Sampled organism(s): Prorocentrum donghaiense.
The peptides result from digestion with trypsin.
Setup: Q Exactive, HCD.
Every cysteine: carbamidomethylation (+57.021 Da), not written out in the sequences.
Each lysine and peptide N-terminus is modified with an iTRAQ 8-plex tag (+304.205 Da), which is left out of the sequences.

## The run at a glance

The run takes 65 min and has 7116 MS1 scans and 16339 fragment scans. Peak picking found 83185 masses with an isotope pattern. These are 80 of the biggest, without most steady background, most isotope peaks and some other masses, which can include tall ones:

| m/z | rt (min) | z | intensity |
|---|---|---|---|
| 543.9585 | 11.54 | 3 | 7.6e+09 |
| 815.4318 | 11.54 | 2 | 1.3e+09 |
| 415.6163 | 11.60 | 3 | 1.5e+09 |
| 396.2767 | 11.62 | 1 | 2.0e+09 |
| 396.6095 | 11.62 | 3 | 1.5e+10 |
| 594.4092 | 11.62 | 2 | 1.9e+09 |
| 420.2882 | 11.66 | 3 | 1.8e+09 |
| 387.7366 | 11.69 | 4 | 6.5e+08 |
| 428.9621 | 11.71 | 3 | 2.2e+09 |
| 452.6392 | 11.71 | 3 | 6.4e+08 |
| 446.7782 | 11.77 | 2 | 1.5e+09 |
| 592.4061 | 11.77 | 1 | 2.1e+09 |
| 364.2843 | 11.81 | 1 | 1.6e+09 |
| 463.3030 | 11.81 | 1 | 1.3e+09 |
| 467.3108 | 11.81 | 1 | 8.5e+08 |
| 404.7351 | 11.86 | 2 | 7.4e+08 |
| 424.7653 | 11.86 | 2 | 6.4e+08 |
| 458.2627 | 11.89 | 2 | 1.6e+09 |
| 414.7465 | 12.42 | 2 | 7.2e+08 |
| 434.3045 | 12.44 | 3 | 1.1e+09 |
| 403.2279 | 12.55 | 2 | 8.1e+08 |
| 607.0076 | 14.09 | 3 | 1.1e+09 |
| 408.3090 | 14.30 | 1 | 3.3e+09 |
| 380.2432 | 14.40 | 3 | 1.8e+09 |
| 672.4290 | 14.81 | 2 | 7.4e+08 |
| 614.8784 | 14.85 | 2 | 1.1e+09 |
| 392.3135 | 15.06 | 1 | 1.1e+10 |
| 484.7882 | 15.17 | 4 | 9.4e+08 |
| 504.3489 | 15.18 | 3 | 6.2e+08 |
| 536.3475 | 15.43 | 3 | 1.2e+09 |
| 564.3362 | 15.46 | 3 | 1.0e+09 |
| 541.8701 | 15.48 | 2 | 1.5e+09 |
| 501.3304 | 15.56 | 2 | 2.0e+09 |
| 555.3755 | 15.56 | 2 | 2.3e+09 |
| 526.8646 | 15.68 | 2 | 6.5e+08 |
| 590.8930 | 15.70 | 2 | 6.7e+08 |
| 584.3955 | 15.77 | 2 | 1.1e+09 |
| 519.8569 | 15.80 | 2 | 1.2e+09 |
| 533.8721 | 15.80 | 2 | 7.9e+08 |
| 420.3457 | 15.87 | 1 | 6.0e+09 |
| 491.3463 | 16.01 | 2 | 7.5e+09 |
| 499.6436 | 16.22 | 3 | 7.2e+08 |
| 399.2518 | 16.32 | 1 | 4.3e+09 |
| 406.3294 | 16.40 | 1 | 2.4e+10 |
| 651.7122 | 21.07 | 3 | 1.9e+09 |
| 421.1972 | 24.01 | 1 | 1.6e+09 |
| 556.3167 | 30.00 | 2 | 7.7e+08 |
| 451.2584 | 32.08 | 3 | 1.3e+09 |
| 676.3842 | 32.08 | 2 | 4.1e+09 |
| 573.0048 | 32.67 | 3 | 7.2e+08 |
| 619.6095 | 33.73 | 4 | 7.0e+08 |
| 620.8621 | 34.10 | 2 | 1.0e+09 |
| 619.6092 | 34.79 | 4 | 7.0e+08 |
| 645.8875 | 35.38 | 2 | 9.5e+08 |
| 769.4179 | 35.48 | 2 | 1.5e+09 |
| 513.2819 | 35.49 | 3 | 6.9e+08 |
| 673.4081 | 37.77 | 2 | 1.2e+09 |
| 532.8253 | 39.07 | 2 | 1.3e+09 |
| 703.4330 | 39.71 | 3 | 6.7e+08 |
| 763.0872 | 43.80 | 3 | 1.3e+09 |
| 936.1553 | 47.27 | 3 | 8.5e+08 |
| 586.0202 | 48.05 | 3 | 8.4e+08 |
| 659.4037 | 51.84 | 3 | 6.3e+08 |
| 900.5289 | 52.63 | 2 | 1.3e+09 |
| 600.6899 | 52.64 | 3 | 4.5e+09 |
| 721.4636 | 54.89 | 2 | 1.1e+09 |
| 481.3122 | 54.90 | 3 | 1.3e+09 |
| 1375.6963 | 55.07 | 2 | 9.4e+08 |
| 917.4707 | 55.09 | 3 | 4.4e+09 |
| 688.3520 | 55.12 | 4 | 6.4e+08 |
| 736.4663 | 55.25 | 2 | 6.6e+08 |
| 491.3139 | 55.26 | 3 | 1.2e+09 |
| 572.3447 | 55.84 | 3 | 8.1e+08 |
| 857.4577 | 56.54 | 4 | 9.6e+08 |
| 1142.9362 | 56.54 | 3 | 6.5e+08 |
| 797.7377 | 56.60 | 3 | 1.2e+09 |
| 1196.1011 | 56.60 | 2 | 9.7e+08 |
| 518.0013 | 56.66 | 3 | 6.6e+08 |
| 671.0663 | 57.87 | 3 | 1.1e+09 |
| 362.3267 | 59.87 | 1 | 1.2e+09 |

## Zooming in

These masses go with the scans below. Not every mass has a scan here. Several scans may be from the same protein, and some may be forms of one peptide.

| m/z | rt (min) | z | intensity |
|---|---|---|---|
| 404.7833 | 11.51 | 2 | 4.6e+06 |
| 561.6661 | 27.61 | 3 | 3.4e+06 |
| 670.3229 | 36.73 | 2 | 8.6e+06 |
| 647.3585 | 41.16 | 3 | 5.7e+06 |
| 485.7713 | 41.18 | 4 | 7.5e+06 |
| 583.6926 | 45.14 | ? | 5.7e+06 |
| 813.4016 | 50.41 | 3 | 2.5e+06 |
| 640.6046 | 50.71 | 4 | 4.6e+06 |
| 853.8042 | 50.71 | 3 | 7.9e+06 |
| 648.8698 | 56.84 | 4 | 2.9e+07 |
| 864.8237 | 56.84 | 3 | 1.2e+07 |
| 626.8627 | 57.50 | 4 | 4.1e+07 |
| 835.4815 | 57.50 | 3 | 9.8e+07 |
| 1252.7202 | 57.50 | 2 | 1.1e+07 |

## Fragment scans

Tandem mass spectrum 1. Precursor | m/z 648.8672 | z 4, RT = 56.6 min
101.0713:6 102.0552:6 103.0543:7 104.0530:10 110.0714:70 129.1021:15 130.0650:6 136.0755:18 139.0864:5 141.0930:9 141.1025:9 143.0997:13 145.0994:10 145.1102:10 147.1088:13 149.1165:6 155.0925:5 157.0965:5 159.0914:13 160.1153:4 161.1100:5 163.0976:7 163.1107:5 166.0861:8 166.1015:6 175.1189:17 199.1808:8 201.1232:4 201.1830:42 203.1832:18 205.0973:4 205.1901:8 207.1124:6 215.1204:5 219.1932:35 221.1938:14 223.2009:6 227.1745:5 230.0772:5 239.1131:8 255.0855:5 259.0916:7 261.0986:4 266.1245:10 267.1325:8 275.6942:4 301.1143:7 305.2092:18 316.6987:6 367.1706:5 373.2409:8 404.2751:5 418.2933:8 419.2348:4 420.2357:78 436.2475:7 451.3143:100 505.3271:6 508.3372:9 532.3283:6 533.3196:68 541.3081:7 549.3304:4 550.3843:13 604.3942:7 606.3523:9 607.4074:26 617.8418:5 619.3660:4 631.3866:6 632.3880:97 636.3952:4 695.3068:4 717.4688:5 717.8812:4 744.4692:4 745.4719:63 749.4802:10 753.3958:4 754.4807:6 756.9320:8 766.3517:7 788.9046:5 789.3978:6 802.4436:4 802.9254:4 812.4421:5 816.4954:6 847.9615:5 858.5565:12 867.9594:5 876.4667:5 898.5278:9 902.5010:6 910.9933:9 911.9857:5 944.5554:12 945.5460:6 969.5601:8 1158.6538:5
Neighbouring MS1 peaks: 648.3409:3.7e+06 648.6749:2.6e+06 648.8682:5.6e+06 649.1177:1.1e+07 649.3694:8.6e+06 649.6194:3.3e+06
First choice: DIVLIANDVTHQAGSFGVK, 99%
Protein: Acetyl-CoA carboxylase (PCOR1329_LOCUS80210, A0ABN9XVH8, Prorocentrum cordatum)
What each peak is:
- imm(Q), 101.0713
- imm(H), 110.0714
- GV-CO internal, 129.1021
- GV internal, 157.0965
- LI-CO internal, 199.1808
- VT internal, 201.1232
- FG internal, 205.0973
- LI internal, 227.1745
- ND internal, 230.0772
- TH internal, 239.1131
- HQ internal, 266.1245
- y2++, 275.6942
- AND internal, 301.1143
- intact tag, 305.2092
- THQ internal, 367.1706
- b1+, 420.2357
- y1+, 451.3143
- a2+, 505.3271
- b2+, 533.3196
- y2+, 550.3843
- a3+, 604.3942
- y3+, 607.4074
- y9++, 617.8418
- b3+, 632.3880
- b4+, 745.4719
- y4+, 754.4807
- b12++, 812.4421
- b13++, 847.9615
- b5+, 858.5565
- y14++, 867.9594
- b14++, 876.4667
- y6+, 898.5278
- b15-H2O++, 910.9933
- y7+, 969.5601
- b8+, 1158.6538

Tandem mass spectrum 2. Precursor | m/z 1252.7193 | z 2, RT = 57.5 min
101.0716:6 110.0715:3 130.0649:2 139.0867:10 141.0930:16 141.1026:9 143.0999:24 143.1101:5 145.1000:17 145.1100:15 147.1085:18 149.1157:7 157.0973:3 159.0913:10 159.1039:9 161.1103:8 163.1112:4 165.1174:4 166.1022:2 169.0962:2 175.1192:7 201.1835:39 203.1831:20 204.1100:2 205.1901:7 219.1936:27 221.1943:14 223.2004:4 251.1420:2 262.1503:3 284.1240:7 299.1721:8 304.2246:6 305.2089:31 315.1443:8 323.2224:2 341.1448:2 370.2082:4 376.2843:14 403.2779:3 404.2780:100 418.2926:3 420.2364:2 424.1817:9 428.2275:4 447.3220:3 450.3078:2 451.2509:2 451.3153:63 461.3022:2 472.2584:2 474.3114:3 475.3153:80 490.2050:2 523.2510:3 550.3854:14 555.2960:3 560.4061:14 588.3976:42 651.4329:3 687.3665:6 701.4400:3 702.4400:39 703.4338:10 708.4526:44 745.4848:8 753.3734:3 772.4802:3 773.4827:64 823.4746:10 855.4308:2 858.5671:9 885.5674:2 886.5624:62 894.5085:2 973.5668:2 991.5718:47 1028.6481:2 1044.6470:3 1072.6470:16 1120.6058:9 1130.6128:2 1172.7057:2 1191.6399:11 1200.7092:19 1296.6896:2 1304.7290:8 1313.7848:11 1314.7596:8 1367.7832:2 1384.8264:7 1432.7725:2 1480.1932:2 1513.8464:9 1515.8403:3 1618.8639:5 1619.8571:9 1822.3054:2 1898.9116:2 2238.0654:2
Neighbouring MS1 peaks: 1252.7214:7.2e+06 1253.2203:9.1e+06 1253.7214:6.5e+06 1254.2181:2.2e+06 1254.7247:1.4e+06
First choice: VAINAIWQLAEPADGTVK, 99%
Protein: argininosuccinate synthase (PCOR1329_LOCUS53899, A0ABN9V2U3, Prorocentrum cordatum)
What each peak is:
- imm(Q), 101.0716
- PA-CO internal, 141.1026
- imm(W), 159.0913
- PA internal, 169.0962
- PAD internal, 284.1240
- AIN internal, 299.1721
- intact tag, 305.2089
- WQ internal, 315.1443
- PADG internal, 341.1448
- AINA internal, 370.2082
- a1+, 376.2843
- b1+, 404.2780
- IWQ internal, 428.2275
- a2+, 447.3220
- y1+, 451.3153
- b2+, 475.3153
- y2+, 550.3854
- a3+, 560.4061
- b3+, 588.3976
- y3+, 651.4329
- b4+, 702.4400
- y4+, 708.4526
- a5+, 745.4848
- b5+, 773.4827
- y5+, 823.4746
- a6+, 858.5671
- b6+, 886.5624
- y6+, 894.5085
- y7-H2O+, 973.5668
- y7+, 991.5718
- a7+, 1044.6470
- b7+, 1072.6470
- y8+, 1120.6058
- a8+, 1172.7057
- y9+, 1191.6399
- b8+, 1200.7092
- y10+, 1304.7290
- b9+, 1313.7848
- b10-NH3+, 1367.7832
- b10+, 1384.8264
- y11+, 1432.7725
- b11+, 1513.8464
- y12+, 1618.8639
- y12+ 13C, 1619.8571

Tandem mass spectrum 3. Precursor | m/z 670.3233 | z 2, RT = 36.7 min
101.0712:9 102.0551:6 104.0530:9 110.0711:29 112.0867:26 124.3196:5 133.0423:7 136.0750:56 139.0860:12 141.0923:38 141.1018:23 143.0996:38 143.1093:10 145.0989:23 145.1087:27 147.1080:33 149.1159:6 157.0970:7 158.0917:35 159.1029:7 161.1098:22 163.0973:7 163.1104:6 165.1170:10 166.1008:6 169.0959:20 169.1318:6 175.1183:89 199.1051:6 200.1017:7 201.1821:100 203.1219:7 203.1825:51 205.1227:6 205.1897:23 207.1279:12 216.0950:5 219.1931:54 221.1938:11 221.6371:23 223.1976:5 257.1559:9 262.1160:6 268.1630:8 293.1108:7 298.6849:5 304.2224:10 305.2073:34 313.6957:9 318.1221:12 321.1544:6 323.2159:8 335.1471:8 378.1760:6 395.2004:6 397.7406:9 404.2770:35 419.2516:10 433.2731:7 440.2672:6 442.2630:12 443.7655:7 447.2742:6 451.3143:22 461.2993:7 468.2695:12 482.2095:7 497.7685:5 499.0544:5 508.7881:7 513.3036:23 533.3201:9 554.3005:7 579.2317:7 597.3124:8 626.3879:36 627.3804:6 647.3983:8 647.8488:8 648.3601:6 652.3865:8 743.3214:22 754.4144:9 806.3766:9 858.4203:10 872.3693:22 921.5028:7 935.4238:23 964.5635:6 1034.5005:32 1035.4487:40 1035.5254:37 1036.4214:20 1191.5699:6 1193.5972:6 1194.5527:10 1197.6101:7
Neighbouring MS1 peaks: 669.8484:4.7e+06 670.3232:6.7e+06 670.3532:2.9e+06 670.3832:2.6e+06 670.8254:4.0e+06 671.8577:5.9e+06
First choice: YEFNFCR, 55%
Protein: Acetyl-CoA carboxylase (PCOR1329_LOCUS80210, A0ABN9XVH8, Prorocentrum cordatum), if the peptide is right
What each peak is:
- imm(E), 102.0551
- imm(R-NH3), 112.0867
- imm(C(cam)), 133.0423
- imm(Y), 136.0750
- y1-NH3+, 158.0917
- y1+, 175.1183
- intact tag, 305.2073
- y2-NH3+, 318.1221
- y2+, 335.1471
- b1+, 468.2695
- y3+, 482.2095
- y4-NH3+, 579.2317
- b2+, 597.3124
- y5+, 743.3214
- b4+, 858.4203
- y6+, 872.3693

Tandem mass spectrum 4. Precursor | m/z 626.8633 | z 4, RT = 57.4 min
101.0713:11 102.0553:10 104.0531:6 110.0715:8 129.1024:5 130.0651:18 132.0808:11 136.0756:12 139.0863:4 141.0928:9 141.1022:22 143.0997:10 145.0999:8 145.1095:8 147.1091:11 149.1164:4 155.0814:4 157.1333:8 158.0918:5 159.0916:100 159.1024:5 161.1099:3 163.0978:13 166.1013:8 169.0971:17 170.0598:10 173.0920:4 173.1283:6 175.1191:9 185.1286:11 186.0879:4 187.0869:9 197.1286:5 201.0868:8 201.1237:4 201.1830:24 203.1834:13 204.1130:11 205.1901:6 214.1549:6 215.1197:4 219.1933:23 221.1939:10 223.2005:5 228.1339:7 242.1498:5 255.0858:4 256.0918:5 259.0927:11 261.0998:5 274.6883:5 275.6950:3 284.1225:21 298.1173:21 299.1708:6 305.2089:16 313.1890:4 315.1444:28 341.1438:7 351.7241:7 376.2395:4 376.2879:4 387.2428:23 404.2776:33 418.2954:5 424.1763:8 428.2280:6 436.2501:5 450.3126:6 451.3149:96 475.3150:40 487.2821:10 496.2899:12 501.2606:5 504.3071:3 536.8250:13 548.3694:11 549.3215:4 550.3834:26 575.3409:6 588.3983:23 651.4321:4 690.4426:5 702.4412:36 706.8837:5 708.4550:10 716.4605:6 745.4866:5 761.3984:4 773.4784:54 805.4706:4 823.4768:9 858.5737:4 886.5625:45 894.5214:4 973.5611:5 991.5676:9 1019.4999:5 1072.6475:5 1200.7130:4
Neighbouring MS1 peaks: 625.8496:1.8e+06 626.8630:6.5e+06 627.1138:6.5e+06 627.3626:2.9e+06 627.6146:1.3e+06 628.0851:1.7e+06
Same neutral mass as scan 2, at another charge and at about the same time. Recurring here: scan 2's b7+, y1+, y2+, y3+, y4+, y5+, y6+ and y7+.
First choice: VAINAIWQLAEPADGTVK, 99%
Protein: argininosuccinate synthase (PCOR1329_LOCUS53899, A0ABN9V2U3, Prorocentrum cordatum)
What each peak is:
- imm(Q), 101.0713
- imm(E), 102.0553
- PA-CO internal, 141.1022
- AI-CO internal, 157.1333
- NA-CO internal, 158.0918
- imm(W), 159.0916
- PA internal, 169.0971
- AE-CO internal, 173.0920
- TV-CO internal, 173.1283
- AI internal, 185.1286
- NA internal, 186.0879
- AE internal, 201.0868
- TV internal, 201.1237
- QL-CO internal, 214.1549
- IN internal, 228.1339
- QL internal, 242.1498
- y2++, 275.6950
- PAD internal, 284.1225
- AIN internal, 299.1708
- intact tag, 305.2089
- WQ internal, 315.1444
- PADG internal, 341.1438
- a1+, 376.2879
- b1+, 404.2776
- IWQ internal, 428.2280
- y1+, 451.3149
- b2+, 475.3150
- y7-H2O++, 487.2821
- y7++, 496.2899
- y2+, 550.3834
- b3+, 588.3983
- y3+, 651.4321
- y4-H2O+, 690.4426
- b4+, 702.4412
- y4+, 708.4550
- a5+, 745.4866
- b5+, 773.4784
- y5-H2O+, 805.4706
- y5+, 823.4768
- b6+, 886.5625
- y6+, 894.5214
- y7-H2O+, 973.5611
- y7+, 991.5676
- b7+, 1072.6475

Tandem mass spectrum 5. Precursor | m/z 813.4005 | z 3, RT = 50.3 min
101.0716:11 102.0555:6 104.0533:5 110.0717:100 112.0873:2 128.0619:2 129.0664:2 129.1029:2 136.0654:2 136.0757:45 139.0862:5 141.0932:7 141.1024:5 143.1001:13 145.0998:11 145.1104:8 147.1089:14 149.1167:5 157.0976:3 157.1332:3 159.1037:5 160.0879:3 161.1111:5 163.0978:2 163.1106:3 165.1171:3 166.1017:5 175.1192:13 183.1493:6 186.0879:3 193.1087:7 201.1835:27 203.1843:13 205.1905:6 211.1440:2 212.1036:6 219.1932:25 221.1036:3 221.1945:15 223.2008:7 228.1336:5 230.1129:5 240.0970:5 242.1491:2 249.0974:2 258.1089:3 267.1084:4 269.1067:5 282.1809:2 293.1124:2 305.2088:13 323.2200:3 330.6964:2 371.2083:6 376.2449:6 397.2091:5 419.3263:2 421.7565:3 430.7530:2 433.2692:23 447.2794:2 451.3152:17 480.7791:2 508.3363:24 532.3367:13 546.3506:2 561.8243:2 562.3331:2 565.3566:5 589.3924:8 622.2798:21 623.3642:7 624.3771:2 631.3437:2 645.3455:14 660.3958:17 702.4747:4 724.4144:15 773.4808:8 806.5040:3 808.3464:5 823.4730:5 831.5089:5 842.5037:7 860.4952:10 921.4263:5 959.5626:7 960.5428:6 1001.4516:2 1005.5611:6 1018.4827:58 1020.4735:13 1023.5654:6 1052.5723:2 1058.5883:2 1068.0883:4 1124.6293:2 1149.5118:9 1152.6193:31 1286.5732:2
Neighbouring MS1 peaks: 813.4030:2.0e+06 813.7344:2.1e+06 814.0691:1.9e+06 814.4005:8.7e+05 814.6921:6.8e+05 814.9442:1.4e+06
First choice: QVQLSYQ[Deamidated]HMPLADMNAMR, 90%
Protein: Uncharacterized protein (PCOR1329_LOCUS78532, A0ABN9XQN1, Prorocentrum cordatum)
What each peak is:
- imm(Q), 101.0716
- imm(M), 104.0533
- imm(H), 110.0717
- imm(R-NH3), 112.0873
- imm(Y), 136.0757
- y1+, 175.1192
- PL-CO internal, 183.1493
- NA internal, 186.0879
- PL internal, 211.1440
- VQ internal, 228.1336
- QL internal, 242.1491
- Q[Deamidated]H internal, 267.1084
- HM internal, 269.1067
- PLA internal, 282.1809
- YQ[Deamidated] internal, 293.1124
- PLAD internal, 397.2091
- b1+, 433.2692
- b2+, 532.3367
- y5+, 622.2798
- b8++, 645.3455
- b3+, 660.3958
- b4+, 773.4808
- y7+, 808.3464
- b5-H2O+, 842.5037
- y8+, 921.4263
- y9-NH3+, 1001.4516
- b6-H2O+, 1005.5611
- y9+, 1018.4827
- b6+, 1023.5654
- a7+, 1124.6293
- y10+, 1149.5118
- b7+, 1152.6193
- y11+, 1286.5732

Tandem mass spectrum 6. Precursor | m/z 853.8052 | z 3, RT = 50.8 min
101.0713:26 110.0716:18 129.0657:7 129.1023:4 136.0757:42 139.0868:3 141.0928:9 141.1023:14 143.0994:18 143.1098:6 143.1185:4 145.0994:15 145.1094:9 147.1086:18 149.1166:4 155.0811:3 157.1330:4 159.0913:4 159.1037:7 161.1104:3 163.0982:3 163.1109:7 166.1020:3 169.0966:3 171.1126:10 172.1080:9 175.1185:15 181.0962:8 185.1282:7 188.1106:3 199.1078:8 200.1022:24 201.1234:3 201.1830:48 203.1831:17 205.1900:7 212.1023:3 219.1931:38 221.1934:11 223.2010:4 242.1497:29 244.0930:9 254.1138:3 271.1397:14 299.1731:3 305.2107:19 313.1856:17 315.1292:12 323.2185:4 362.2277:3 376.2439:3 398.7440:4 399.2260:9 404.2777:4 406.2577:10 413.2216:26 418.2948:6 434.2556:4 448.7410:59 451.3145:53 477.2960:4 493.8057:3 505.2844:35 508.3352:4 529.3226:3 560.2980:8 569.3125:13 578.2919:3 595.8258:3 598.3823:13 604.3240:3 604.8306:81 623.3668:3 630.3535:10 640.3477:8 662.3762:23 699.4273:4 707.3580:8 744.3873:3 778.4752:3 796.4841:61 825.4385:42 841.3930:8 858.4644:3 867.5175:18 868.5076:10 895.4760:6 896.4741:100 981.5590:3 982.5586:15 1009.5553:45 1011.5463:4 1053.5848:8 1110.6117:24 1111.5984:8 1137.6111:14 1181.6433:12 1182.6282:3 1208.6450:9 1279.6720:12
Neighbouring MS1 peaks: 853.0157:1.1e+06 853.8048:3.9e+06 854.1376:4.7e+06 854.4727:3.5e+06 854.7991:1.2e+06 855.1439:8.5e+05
First choice: TAQGYAIQAAVAGADAPTFK, 99%
Protein: Uncharacterized protein (PCOR1329_LOCUS37390, A0ABN9TBT5, Prorocentrum cordatum)
What each peak is:
- imm(Q), 101.0713
- imm(Y), 136.0757
- AGA internal, 200.1022
- AAV internal, 242.1497
- GAD internal, 244.0930
- QAA internal, 271.1397
- intact tag, 305.2107
- AIQ internal, 313.1856
- AGAD internal, 315.1292
- y4++, 398.7440
- b1+, 406.2577
- y5++, 434.2556
- y1+, 451.3145
- b2+, 477.2960
- y2+, 598.3823
- b4+, 662.3762
- y3+, 699.4273
- y4-H2O+, 778.4752
- y4+, 796.4841
- b5+, 825.4385
- y5+, 867.5175
- b6+, 896.4741
- a7+, 981.5590
- y6+, 982.5586
- b7+, 1009.5553
- y7+, 1053.5848
- y8+, 1110.6117
- b8+, 1137.6111
- y9+, 1181.6433
- b9+, 1208.6450
- b10+, 1279.6720

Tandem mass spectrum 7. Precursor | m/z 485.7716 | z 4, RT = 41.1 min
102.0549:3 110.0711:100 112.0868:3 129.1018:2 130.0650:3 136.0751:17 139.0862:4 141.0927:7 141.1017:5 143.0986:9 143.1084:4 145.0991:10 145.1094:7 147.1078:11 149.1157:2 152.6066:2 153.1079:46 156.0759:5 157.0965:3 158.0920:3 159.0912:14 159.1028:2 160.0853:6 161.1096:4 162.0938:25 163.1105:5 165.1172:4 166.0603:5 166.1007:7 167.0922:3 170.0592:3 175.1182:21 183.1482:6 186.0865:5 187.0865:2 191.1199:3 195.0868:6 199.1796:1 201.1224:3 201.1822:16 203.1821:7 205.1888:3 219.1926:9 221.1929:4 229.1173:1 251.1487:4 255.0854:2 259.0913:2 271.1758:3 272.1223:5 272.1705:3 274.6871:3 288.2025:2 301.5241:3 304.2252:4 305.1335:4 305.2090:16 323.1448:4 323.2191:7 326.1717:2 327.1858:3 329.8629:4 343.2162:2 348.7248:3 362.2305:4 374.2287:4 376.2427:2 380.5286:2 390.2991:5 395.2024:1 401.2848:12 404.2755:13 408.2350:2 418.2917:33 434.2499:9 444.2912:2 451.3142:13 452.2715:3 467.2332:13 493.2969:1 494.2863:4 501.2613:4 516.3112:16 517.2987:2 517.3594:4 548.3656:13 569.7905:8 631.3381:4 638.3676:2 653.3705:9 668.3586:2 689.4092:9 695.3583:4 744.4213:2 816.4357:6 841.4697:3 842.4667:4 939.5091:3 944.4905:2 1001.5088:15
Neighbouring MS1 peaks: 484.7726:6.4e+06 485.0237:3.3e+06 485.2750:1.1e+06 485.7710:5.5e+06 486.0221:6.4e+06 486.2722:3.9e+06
First choice: IVGDIHGQYHDLLR, 99%
Protein: Serine/threonine-protein phosphatase (PCOR1329_LOCUS70025, A0ABN9WRY5, Prorocentrum cordatum)
What each peak is:
- imm(H), 110.0711
- imm(R-NH3), 112.0868
- imm(Y), 136.0751
- y1-NH3+, 158.0920
- y1+, 175.1182
- y2-NH3+, 271.1758
- VGD internal, 272.1223
- y2+, 288.2025
- intact tag, 305.2090
- HGQ internal, 323.1448
- y5++, 327.1858
- a1+, 390.2991
- y3+, 401.2848
- b1+, 418.2917
- y8++, 501.2613
- y4+, 516.3112
- b2+, 517.3594
- y9++, 569.7905
- y5+, 653.3705
- b4+, 689.4092
- y6+, 816.4357
- y7+, 944.4905
- y8+, 1001.5088

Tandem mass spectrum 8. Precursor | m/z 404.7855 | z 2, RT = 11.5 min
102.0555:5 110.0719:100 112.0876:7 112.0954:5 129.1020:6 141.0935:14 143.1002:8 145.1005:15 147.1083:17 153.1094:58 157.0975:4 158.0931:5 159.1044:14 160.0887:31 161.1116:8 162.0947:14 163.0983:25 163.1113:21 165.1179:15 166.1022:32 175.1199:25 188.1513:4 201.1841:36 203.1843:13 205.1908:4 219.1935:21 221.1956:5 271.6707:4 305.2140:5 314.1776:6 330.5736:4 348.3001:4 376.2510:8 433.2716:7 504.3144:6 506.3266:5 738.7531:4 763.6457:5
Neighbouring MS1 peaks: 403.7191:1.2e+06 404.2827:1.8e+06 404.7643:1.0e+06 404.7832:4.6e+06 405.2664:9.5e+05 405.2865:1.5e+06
First choice: no confident match

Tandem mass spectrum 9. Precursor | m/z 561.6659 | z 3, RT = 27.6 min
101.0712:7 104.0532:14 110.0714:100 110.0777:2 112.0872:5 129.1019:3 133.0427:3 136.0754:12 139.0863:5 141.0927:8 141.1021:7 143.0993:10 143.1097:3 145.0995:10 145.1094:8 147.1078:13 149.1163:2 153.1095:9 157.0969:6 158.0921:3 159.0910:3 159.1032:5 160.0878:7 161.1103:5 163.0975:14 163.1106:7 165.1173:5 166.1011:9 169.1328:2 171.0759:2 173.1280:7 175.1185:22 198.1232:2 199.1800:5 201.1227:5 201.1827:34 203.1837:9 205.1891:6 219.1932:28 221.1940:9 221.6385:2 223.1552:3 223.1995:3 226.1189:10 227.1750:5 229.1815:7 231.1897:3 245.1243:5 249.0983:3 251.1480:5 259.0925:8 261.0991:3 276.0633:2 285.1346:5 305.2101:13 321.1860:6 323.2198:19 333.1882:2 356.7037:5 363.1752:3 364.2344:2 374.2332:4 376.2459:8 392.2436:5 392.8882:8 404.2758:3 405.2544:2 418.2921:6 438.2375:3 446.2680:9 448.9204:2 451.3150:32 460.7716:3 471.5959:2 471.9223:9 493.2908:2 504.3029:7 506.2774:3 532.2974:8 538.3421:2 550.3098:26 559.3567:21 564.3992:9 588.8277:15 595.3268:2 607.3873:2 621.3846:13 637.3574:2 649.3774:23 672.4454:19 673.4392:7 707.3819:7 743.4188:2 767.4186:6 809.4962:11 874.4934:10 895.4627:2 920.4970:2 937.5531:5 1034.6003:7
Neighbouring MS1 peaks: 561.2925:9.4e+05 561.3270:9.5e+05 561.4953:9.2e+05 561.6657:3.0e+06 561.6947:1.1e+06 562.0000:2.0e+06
First choice: STGVPQHLLIASR, 99%
Protein: Pentatricopeptide repeat-containing protein, chloroplastic (PCOR1329_LOCUS84771, A0ABN9YEM6, Prorocentrum cordatum)
What each peak is:
- imm(Q), 101.0712
- imm(H), 110.0714
- imm(R-NH3), 112.0872
- y1-NH3+, 158.0921
- y1+, 175.1185
- y2-NH3+, 245.1243
- intact tag, 305.2101
- y3+, 333.1882
- PQH internal, 363.1752
- HLL internal, 364.2344
- b1+, 392.2436
- y7++, 405.2544
- y4+, 446.2680
- y8-NH3++, 460.7716
- b2+, 493.2908
- b7++, 506.2774
- b3-H2O+, 532.2974
- b3+, 550.3098
- y5+, 559.3567
- a4+, 621.3846
- b4+, 649.3774
- y6+, 672.4454
- y7+, 809.4962
- b6+, 874.4934
- y8+, 937.5531
- y9+, 1034.6003

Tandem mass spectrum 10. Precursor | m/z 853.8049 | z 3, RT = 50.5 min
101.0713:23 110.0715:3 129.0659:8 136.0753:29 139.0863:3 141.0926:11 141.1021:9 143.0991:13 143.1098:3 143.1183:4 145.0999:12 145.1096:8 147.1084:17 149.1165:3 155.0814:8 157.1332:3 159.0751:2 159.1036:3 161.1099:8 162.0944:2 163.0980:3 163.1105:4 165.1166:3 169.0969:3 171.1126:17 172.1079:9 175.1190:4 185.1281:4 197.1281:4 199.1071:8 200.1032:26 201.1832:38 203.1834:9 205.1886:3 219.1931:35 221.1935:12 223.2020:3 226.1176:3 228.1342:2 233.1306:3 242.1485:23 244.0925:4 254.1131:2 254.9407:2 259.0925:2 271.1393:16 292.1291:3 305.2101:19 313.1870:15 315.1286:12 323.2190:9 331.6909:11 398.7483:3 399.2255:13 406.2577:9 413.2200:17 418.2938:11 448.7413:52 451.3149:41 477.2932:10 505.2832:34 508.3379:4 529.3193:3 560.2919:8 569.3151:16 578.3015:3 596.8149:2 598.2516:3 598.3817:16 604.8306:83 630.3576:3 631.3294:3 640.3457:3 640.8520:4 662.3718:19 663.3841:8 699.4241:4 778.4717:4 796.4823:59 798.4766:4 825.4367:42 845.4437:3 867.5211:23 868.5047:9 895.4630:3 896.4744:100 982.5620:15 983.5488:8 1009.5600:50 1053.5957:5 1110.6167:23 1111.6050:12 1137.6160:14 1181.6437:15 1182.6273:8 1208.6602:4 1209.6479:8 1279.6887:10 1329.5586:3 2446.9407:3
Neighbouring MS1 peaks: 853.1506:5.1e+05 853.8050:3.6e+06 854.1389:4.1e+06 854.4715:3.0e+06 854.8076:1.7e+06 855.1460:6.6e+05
Same precursor as scan 6 and at about the same time. Recurring here: that scan's y3+, y4+, y4++, y5+, y6+, y7+, y8+ and y9+.
First choice: TAQGYAIQAAVAGADAPTFK, 99%
Protein: Uncharacterized protein (PCOR1329_LOCUS37390, A0ABN9TBT5, Prorocentrum cordatum)
What each peak is:
- imm(Q), 101.0713
- imm(Y), 136.0753
- AGA internal, 200.1032
- VAG internal, 228.1342
- AAV internal, 242.1485
- GAD internal, 244.0925
- QAA internal, 271.1393
- GYA internal, 292.1291
- intact tag, 305.2101
- AIQ internal, 313.1870
- AGAD internal, 315.1286
- y4++, 398.7483
- b1+, 406.2577
- y1+, 451.3149
- b2+, 477.2932
- y2+, 598.3817
- y10++, 640.8520
- b4+, 662.3718
- y3+, 699.4241
- y4-H2O+, 778.4717
- y4+, 796.4823
- b5+, 825.4367
- y5+, 867.5211
- b6+, 896.4744
- y6+, 982.5620
- b7+, 1009.5600
- y7+, 1053.5957
- y8+, 1110.6167
- b8+, 1137.6160
- y9+, 1181.6437
- b9+, 1208.6602
- b10+, 1279.6887

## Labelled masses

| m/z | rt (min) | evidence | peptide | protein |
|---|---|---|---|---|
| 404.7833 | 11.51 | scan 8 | unassigned | - |
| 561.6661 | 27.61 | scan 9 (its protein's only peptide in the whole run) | STGVPQHLLIASR | Pentatricopeptide repeat-containing protein, chloroplastic (A0ABN9YEM6) (rests on one peptide) |
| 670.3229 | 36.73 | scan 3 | YEFNFCR (uncertain) | Acetyl-CoA carboxylase (A0ABN9XVH8), if the peptide is right |
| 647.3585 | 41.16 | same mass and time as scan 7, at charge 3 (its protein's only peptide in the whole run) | IVGDIHGQYHDLLR | Serine/threonine-protein phosphatase (A0ABN9WRY5) (rests on one peptide) |
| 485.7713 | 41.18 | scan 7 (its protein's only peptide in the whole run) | IVGDIHGQYHDLLR | Serine/threonine-protein phosphatase (A0ABN9WRY5) (rests on one peptide) |
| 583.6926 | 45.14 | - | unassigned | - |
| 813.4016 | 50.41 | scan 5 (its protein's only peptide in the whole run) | QVQLSYQ[Deamidated]HMPLADMNAMR | Uncharacterized protein (A0ABN9XQN1) (rests on one peptide) |
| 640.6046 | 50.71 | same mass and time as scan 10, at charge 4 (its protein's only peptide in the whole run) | TAQGYAIQAAVAGADAPTFK | Uncharacterized protein (A0ABN9TBT5) (rests on one peptide) |
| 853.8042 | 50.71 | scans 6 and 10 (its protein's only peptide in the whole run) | TAQGYAIQAAVAGADAPTFK | Uncharacterized protein (A0ABN9TBT5) (rests on one peptide) |
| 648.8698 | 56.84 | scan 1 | DIVLIANDVTHQAGSFGVK | Acetyl-CoA carboxylase (A0ABN9XVH8) |
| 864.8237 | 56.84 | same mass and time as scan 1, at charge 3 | DIVLIANDVTHQAGSFGVK | Acetyl-CoA carboxylase (A0ABN9XVH8) |
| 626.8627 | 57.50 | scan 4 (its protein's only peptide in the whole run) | VAINAIWQLAEPADGTVK | argininosuccinate synthase (A0ABN9V2U3) (rests on one peptide) |
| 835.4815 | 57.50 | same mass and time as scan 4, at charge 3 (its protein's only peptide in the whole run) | VAINAIWQLAEPADGTVK | argininosuccinate synthase (A0ABN9V2U3) (rests on one peptide) |
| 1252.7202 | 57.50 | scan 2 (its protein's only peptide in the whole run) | VAINAIWQLAEPADGTVK | argininosuccinate synthase (A0ABN9V2U3) (rests on one peptide) |